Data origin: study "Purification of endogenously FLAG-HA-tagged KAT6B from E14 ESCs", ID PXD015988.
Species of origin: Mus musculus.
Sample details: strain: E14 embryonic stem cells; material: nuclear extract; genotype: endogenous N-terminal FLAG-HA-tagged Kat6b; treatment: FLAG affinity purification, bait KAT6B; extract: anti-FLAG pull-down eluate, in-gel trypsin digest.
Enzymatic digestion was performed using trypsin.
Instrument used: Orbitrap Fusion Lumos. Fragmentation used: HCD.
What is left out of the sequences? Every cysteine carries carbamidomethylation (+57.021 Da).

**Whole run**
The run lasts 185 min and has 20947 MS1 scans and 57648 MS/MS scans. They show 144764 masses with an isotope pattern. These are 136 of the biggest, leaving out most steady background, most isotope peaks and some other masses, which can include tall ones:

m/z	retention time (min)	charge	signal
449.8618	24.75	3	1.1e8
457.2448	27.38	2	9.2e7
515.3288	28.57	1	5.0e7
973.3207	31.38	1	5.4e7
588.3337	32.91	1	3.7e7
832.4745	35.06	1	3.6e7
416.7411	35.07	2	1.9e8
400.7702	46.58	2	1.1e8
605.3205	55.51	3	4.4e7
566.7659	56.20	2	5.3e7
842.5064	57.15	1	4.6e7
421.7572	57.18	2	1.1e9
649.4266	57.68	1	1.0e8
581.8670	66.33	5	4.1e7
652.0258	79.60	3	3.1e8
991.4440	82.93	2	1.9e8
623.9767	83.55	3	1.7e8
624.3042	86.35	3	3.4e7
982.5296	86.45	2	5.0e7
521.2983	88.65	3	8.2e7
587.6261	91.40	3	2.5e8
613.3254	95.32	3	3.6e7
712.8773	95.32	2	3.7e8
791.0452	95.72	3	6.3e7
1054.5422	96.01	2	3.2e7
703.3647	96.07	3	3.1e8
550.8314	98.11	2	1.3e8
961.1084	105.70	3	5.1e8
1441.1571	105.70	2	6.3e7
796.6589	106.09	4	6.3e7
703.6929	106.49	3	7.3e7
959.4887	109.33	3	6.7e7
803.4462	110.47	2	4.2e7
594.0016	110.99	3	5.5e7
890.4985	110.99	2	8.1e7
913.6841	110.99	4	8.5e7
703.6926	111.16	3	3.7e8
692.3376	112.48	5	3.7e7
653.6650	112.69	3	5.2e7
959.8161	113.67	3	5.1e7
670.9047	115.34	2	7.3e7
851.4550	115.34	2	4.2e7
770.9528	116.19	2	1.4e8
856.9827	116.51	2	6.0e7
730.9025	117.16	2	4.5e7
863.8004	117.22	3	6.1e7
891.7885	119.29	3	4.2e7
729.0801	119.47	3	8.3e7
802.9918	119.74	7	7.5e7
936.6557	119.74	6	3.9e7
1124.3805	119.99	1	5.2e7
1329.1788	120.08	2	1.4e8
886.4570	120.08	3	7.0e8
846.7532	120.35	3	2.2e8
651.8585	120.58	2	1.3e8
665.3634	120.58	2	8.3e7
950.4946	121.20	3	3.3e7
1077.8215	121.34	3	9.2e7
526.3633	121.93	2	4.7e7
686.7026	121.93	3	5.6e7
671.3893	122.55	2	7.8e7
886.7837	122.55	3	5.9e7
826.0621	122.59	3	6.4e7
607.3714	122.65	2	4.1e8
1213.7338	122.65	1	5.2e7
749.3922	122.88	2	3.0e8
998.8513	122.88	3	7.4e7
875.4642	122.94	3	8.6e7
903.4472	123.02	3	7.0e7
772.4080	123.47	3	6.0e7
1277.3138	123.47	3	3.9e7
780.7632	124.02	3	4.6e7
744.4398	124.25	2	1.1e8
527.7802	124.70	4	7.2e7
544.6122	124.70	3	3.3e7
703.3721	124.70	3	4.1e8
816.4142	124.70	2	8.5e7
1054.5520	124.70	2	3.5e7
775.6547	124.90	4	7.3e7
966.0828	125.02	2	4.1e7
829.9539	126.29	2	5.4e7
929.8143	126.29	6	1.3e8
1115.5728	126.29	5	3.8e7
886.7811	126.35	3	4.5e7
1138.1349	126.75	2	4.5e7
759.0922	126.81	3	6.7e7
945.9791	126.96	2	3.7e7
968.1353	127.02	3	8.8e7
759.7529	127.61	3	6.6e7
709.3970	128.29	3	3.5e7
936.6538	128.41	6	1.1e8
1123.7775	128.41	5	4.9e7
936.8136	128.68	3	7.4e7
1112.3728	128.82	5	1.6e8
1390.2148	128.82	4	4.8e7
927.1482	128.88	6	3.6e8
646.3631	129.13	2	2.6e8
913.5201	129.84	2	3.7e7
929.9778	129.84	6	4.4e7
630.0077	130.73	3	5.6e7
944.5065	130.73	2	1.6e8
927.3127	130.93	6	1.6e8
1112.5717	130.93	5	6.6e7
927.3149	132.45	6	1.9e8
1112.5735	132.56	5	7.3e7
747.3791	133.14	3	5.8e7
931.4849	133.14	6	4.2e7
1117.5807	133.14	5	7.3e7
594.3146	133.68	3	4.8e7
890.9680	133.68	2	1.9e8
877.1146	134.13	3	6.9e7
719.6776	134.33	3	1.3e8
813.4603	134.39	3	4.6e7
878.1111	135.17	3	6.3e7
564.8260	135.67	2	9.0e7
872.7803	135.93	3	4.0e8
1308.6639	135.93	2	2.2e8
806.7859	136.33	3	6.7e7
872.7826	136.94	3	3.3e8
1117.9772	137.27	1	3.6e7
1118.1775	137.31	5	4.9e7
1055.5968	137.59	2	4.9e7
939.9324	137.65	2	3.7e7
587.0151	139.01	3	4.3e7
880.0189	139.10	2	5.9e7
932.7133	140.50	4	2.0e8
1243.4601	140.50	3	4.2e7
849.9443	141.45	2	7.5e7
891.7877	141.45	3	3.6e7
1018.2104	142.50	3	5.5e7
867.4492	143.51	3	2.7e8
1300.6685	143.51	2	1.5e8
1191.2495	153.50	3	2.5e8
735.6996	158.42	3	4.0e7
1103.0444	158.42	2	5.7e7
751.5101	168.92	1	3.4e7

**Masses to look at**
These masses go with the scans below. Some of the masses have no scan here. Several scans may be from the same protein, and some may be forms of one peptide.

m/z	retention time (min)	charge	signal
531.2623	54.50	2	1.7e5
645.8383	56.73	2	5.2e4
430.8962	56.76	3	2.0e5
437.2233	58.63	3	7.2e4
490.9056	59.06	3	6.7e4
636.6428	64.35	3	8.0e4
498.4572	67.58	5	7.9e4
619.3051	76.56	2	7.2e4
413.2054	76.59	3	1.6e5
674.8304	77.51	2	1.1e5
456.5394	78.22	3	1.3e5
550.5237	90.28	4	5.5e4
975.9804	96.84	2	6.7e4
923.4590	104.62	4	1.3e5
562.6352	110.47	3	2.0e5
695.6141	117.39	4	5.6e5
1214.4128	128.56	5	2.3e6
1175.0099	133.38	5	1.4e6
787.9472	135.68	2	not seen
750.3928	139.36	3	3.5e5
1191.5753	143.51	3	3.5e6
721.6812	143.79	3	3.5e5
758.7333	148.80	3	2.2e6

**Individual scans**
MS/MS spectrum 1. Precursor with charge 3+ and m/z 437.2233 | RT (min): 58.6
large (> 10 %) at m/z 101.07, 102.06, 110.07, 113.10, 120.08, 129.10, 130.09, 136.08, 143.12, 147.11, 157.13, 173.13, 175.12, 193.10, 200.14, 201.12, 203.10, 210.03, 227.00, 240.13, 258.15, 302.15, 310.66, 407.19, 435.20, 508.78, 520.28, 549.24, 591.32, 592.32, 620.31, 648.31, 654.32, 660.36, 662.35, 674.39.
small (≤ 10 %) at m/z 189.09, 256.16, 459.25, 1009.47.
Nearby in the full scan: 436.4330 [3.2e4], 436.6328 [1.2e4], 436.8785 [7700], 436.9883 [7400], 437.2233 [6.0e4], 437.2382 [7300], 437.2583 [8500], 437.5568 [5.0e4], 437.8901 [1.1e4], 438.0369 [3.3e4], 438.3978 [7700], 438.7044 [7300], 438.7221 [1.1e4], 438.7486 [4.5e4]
Sequence: YRDNVAALMEK
P(correct): 0.99
Fragment matches:
102.06: immonium E
129.10: y1-H2O
130.09: y1-NH3
136.08: immonium Y
147.11: y1
256.16: int. AAL
258.15: y2-H2O
407.19: y3
435.20: b3
520.28: y4
549.24: b4
591.32: y5
620.31: a5
648.31: b5
662.35: y6

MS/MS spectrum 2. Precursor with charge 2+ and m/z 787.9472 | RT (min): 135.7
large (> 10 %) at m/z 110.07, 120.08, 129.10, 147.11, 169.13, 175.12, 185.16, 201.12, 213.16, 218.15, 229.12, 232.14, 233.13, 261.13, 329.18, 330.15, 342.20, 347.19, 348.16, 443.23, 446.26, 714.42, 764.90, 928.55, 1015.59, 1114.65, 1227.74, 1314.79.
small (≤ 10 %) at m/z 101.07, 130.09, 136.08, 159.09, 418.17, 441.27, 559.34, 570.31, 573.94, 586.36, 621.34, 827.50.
Sequence: M[+15.9949]LSLVSTLQQLIGR
P(correct): 0.99
Fragment matches:
101.07: immonium Q
175.12: y1
185.16: int. LV-CO
201.12: int. LS
213.16: int. LV
232.14: y2
233.13: a2
261.13: b2
330.15: b3-H2O
348.16: b3
443.23: b4-H2O
586.36: y5
714.42: y6
827.50: y7
928.55: y8
1015.59: y9
1114.65: y10
1227.74: y11
1314.79: y12

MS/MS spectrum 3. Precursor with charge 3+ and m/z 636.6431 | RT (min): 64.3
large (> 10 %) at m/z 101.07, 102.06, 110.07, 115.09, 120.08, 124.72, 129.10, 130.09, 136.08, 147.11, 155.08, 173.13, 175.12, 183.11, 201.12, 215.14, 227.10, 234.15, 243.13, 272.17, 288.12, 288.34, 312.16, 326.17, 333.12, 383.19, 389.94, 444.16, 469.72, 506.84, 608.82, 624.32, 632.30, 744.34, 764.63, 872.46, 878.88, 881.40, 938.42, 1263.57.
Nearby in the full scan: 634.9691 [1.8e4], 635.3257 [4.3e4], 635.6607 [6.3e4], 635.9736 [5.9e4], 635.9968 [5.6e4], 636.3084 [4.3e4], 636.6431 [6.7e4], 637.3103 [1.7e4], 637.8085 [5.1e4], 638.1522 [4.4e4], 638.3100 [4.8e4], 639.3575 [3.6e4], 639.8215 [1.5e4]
Sequence: LSEALEPEVGPCPGSAHR isolated at M+2
P(correct): 0.90
Fragment matches:
102.06: immonium E
110.07: immonium H
155.08: int. GP
173.13: a2
175.12: y1
183.11: b2-H2O
201.12: b2
215.14: int. LE-CO
227.10: int. EP
243.13: int. LE
288.12: int. SEA
312.16: b3-H2O
326.17: int. PEV
383.19: b4-H2O
469.72: y9²⁺
624.32: y6
632.30: y12²⁺
881.40: y8
938.42: y9
1263.57: y12

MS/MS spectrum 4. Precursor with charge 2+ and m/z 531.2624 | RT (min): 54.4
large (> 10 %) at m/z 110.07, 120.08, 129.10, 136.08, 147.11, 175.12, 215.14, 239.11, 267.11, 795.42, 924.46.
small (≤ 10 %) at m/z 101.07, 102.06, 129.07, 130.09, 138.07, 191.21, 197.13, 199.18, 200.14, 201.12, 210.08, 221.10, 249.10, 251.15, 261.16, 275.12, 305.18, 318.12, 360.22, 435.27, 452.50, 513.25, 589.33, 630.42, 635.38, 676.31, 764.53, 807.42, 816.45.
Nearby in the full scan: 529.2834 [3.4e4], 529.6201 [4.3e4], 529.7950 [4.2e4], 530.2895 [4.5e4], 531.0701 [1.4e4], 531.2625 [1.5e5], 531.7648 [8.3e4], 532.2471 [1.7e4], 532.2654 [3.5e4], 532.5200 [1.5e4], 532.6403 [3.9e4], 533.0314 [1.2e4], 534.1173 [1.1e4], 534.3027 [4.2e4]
Sequence: HECSLIFR
P(correct): 0.99
Fragment matches:
102.06: immonium E
110.07: immonium H
120.08: immonium F
175.12: y1
201.12: int. SL
239.11: a2
249.10: b2-H2O
267.11: b2
435.27: y3
635.38: y5
795.42: y6
924.46: y7

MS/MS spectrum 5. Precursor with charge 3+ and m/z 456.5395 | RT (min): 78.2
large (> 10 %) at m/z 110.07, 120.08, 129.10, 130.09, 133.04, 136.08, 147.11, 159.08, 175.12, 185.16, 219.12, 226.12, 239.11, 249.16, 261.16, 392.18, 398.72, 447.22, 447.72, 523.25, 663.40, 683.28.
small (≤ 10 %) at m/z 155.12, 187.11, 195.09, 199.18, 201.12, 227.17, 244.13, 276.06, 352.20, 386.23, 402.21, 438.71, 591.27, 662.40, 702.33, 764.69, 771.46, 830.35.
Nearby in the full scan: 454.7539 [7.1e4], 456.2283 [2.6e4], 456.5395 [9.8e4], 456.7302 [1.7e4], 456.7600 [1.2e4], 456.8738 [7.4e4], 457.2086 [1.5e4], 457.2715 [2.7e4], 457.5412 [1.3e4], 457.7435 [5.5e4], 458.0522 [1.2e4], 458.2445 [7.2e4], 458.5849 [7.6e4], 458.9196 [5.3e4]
Sequence: DATHLFCDFNK
P(correct): 0.99
Fragment matches:
110.07: immonium H
120.08: immonium F
129.10: y1-H2O
130.09: y1-NH3
133.04: immonium C(cam)
147.11: y1
159.08: a2
239.11: int. TH
244.13: y2-NH3
261.16: y2
276.06: int. CD
352.20: int. THL
523.25: y4
591.27: y9²⁺
683.28: y5
830.35: y6

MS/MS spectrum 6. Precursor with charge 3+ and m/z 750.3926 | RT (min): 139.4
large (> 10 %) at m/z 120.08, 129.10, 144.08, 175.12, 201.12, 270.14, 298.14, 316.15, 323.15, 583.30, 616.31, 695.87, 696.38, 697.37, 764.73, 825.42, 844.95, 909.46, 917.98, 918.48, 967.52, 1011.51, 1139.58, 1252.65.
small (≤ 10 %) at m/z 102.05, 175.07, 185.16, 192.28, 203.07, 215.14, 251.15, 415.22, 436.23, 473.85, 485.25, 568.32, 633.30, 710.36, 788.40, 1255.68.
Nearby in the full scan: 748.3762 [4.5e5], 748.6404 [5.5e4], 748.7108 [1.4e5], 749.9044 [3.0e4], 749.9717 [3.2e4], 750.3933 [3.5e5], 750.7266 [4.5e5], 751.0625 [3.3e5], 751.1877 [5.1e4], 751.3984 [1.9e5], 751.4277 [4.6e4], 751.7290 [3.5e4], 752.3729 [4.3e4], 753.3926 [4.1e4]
Sequence: DSLVFLANHLGASVQEFFVR
P(correct): 0.99
Fragment matches:
102.05: immonium E
120.08: immonium F
175.07: a2
175.12: y1
201.12: int. SL
203.07: b2
251.15: int. HL
298.14: b3-H2O
316.15: b3
323.15: int. ANH
415.22: b4
436.23: int. LANH
568.32: y4
697.37: y5
825.42: y6
909.46: y16-NH3²⁺
917.98: y16²⁺
918.48: y16²⁺+i
967.52: y17²⁺
1139.58: y10

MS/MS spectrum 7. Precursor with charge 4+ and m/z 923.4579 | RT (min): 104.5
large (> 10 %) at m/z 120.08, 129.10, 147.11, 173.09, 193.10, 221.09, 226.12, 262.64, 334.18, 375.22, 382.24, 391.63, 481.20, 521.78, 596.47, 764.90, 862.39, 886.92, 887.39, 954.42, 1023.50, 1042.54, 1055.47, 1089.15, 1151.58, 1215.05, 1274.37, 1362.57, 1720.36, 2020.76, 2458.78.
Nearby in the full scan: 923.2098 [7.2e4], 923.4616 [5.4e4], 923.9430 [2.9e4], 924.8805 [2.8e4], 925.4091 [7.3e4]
Sequence: GYILPEESYIHTNYQPAGIAVSDQPGNQTAVLDK isolated at M+2
P(correct): 0.55
Lower-ranked matches: another sequence or form (0.45)
Fragment matches:
129.10: y1-H2O
147.11: y1
173.09: int. TA
193.10: a2
221.09: b2
226.12: int. QP
334.18: b3
375.22: y3
521.78: y10²⁺
1042.54: y10

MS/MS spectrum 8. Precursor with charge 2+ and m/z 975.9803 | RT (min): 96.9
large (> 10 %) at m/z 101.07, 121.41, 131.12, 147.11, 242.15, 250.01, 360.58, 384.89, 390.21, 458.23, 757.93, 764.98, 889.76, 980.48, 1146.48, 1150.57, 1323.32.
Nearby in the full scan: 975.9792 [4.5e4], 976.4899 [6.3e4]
Sequence: IQQSQESGIVEGAFSGWK
P(correct): 0.90
Fragment matches:
101.07: immonium Q
147.11: y1
242.15: b2
390.21: y3
980.48: y9
1150.57: y11

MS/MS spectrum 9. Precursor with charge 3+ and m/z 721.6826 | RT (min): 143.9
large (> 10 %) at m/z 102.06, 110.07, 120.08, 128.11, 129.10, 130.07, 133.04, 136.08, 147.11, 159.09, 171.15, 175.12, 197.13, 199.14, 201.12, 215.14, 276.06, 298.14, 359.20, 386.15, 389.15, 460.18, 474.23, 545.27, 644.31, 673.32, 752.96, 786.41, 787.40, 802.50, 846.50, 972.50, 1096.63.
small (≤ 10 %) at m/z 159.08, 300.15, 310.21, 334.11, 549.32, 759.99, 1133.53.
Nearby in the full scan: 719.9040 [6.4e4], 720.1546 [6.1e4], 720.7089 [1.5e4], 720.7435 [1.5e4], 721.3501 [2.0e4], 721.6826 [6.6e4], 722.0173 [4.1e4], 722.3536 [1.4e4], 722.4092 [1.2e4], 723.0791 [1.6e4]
Sequence: DCLALAWSLCSVLQADPSR isolated at M+1
P(correct): 0.99
Fragment matches:
133.04: immonium C(cam)
159.09: immonium W
175.12: y1
201.12: int. SL
276.06: b2
359.20: y3
389.15: b3
460.18: b4
474.23: y4
545.27: y5
644.31: b6
673.32: y6
786.41: y7
972.50: y9

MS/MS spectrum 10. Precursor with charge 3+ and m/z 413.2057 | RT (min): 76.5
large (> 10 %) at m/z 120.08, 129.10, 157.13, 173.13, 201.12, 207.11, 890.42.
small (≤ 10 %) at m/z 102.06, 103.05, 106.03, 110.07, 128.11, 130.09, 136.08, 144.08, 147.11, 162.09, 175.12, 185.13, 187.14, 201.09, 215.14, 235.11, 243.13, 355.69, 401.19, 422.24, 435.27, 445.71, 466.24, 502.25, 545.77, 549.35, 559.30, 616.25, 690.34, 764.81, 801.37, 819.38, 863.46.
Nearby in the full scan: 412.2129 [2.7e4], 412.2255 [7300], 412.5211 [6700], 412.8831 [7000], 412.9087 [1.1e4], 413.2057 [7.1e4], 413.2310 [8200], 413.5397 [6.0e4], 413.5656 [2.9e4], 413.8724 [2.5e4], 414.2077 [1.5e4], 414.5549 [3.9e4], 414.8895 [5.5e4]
Sequence: FSLAEMHFQK
P(correct): 0.99
Fragment matches:
102.06: immonium E
110.07: immonium H
120.08: immonium F
129.10: y1-H2O
130.09: y1-NH3
147.11: y1
157.13: int. LA-CO
173.13: int. SL-CO
185.13: int. LA
201.09: int. AE
201.12: int. SL
207.11: a2
235.11: b2
401.19: y6-H2O²⁺
422.24: y3
445.71: y7²⁺
502.25: y8²⁺
545.77: y9²⁺
559.30: y4
690.34: y5
801.37: y6-H2O
819.38: y6
890.42: y7

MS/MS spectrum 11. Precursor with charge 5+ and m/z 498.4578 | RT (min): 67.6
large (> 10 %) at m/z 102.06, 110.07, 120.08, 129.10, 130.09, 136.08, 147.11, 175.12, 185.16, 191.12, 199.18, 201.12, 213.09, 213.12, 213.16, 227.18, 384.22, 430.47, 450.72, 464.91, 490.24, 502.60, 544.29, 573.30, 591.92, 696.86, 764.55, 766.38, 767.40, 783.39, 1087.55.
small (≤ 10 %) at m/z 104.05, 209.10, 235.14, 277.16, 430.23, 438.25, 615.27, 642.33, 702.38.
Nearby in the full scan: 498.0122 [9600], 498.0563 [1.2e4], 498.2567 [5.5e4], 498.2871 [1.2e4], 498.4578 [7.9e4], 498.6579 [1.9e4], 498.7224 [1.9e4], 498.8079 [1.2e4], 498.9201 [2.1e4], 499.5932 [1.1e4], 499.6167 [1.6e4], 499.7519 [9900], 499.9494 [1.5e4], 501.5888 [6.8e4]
Sequence: IPNGVSSNPDLPAHPDAHLEIHR isolated at M+2
P(correct): 0.80
Lower-ranked matches: another sequence or form (0.20)
Fragment matches:
102.06: immonium E
110.07: immonium H
175.12: y1
438.25: y7²⁺
464.91: y12³⁺
502.60: y13³⁺
544.29: y9²⁺
573.30: y15³⁺
696.86: y12²⁺
1087.55: y9

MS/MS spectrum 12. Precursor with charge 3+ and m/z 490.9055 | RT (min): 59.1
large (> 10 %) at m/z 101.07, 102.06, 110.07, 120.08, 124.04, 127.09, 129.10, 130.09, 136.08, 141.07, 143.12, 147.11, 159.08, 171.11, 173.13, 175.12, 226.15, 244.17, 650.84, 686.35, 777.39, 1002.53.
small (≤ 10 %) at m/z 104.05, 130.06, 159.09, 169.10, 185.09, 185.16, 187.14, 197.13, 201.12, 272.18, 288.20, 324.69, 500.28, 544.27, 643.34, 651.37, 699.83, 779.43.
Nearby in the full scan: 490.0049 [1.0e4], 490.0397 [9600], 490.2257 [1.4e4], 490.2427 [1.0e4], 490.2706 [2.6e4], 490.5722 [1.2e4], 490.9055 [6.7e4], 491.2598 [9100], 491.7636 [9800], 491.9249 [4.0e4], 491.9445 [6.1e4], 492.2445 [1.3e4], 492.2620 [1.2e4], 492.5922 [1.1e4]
Sequence: ADENHFLVDNAPK isolated at M+1
P(correct): 0.90
Fragment matches:
102.06: immonium E
110.07: immonium H
120.08: immonium F
129.10: y1-H2O
130.09: y1-NH3
147.11: y1
159.08: a2
226.15: y2-H2O
244.17: y2
544.27: y5
643.34: y6
699.83: y12²⁺

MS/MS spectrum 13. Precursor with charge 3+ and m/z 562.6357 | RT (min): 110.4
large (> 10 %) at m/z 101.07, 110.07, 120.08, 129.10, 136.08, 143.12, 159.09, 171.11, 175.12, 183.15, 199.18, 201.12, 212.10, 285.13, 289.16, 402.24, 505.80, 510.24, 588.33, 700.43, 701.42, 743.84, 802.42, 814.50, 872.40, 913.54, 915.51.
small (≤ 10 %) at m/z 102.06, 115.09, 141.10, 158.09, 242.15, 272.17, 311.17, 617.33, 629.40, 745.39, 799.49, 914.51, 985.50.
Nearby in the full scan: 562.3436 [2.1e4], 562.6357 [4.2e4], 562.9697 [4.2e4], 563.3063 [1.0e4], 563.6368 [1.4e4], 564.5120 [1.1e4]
Sequence: HFPQFSQILWIGGR
P(correct): 0.99
Fragment matches:
101.07: immonium Q
110.07: immonium H
120.08: immonium F
143.12: int. IG-CO
158.09: y1-NH3
159.09: immonium W
171.11: int. IG
175.12: y1
242.15: int. QI
285.13: b2
289.16: y3
402.24: y4
510.24: b4
588.33: y5
701.42: y6
814.50: y7
872.40: b7
985.50: b8

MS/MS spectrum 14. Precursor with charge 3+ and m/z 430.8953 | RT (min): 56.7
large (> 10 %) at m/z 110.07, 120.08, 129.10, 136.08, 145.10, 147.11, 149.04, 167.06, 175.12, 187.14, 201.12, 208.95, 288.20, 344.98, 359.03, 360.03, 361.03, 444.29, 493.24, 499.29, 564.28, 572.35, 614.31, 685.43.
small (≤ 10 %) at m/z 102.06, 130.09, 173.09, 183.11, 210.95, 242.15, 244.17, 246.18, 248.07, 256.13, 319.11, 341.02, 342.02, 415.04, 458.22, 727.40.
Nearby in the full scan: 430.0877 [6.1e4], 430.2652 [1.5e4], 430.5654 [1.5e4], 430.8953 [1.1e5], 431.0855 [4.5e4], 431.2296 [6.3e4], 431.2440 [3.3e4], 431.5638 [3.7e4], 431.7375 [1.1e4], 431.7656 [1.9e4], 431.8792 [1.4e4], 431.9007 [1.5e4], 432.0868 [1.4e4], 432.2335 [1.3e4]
Sequence: KAEGLDLASCVK
P(correct): 0.99
Fragment matches:
102.06: immonium E
129.10: y1-H2O
130.09: y1-NH3
147.11: y1
183.11: b2-NH3
246.18: y2
493.24: y4
499.29: b5
564.28: y5
614.31: b6
727.40: b7

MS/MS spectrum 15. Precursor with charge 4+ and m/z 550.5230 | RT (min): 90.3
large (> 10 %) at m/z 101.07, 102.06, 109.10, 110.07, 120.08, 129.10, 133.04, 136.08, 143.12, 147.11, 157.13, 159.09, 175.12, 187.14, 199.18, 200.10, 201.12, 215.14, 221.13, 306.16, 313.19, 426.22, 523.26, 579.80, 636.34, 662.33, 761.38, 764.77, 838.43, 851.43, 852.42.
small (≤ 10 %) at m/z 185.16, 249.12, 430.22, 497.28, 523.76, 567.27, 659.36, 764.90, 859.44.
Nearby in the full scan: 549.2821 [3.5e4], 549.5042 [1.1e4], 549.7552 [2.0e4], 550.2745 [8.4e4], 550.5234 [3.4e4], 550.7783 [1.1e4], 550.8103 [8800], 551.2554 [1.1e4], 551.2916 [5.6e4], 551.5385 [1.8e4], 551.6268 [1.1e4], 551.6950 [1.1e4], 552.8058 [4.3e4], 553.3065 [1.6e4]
Sequence: GVHIVSEHWLLECAQEYK isolated at M+1
P(correct): 0.70
Lower-ranked matches: another sequence or form (0.30)
Fragment matches:
101.07: immonium Q
102.06: immonium E
110.07: immonium H
129.10: a2
133.04: immonium C(cam)
136.08: immonium Y
147.11: y1
159.09: immonium W
430.22: b8²⁺
523.26: b9²⁺
567.27: y4
579.80: b10²⁺
636.34: b11²⁺
859.44: b8

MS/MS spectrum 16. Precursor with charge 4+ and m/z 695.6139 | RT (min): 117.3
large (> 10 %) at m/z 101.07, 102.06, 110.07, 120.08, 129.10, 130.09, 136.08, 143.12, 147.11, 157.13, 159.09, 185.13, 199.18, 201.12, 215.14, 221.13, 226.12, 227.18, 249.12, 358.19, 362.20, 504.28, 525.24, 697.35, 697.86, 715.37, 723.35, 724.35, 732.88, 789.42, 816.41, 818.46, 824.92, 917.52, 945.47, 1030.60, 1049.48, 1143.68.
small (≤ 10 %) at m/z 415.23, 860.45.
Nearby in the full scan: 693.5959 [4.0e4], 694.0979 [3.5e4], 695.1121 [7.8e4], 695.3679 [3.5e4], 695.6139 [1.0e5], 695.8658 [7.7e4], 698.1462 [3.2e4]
Sequence: DKLFKPSFDVTDALAALETPNAASQK isolated at M+2
P(correct): 0.90
Fragment matches:
101.07: immonium Q
102.06: immonium E
120.08: immonium F
129.10: y1-H2O
130.09: y1-NH3
147.11: y1
157.13: int. AL-CO
185.13: int. AL
201.12: int. VT
226.12: b2-H2O
358.19: y7²⁺
362.20: y3
415.23: y4-H2O
504.28: b4
697.35: b12²⁺
697.86: b12²⁺+i
715.37: y7
724.35: b13-NH3²⁺
732.88: b13²⁺
789.42: b14²⁺
816.41: y8
824.92: b15²⁺
860.45: b16²⁺
945.47: y9

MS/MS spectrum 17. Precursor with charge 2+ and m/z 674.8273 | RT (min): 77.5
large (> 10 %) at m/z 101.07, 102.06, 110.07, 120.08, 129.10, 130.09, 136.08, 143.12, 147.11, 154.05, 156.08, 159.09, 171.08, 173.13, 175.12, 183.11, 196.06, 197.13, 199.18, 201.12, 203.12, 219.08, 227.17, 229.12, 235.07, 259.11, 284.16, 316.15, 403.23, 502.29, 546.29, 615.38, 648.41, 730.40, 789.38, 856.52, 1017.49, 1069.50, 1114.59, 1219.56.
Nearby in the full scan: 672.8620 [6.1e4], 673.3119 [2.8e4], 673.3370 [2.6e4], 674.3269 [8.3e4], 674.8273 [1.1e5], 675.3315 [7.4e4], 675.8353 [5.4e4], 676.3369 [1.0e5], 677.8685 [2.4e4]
Sequence: MSLDINTVQDGR
P(correct): 0.90
Fragment matches:
101.07: immonium Q
175.12: y1
219.08: b2
789.38: y7
1017.49: y9

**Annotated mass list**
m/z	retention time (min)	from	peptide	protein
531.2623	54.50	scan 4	HECSLIFR	Ddx55
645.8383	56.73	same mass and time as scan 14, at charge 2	KAEGLDLASCVK	Ddx55
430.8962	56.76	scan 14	KAEGLDLASCVK	Ddx55
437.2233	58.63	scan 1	YRDNVAALMEK	Vrk1
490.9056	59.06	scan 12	ADENHFLVDNAPK isolated at M+1	Topbp1
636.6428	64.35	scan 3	LSEALEPEVGPCPGSAHR isolated at M+2	Topbp1
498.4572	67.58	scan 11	IPNGVSSNPDLPAHPDAHLEIHR isolated at M+2 (uncertain)	Topbp1, if the peptide is right
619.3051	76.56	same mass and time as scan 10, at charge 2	FSLAEMHFQK	Cdc27
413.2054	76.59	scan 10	FSLAEMHFQK	Cdc27
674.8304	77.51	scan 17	MSLDINTVQDGR	Topbp1
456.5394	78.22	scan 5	DATHLFCDFNK	Topbp1
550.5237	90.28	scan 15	GVHIVSEHWLLECAQEYK isolated at M+1 (uncertain)	Topbp1, if the peptide is right
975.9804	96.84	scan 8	IQQSQESGIVEGAFSGWK	Topbp1
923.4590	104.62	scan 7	GYILPEESYIHTNYQPAGIAVSDQPGNQTAVLDK isolated at M+2 (uncertain)	Topbp1, if the peptide is right
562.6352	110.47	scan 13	HFPQFSQILWIGGR	Ddx55
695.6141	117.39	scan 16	DKLFKPSFDVTDALAALETPNAASQK isolated at M+2	Topbp1
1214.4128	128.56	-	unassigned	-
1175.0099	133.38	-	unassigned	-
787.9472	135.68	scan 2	M[+15.9949]LSLVSTLQQLIGR	Cdk5rap3
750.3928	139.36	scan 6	DSLVFLANHLGASVQEFFVR	Topbp1
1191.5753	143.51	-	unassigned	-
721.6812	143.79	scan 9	DCLALAWSLCSVLQADPSR isolated at M+1	Wdr18
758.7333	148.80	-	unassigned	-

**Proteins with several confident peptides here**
- Scans 3, 5, 6, 8, 12, 16 and 17: 7 peptides of DNA topoisomerase 2-binding protein 1 (Topbp1, Q6ZQF0). These scans cover residues 504-521, 665-684, 734-746, 833-858, 999-1010, 1377-1394 and 1429-1439 of its 1515 residues. Scans 7, 11 and 15 may belong here too.
- Scans 4, 13 and 14: 3 peptides of ATP-dependent RNA helicase DDX55 (Ddx55, Q6ZPL9). These scans cover residues 108-121, 152-163 and 435-442 of its 600 residues.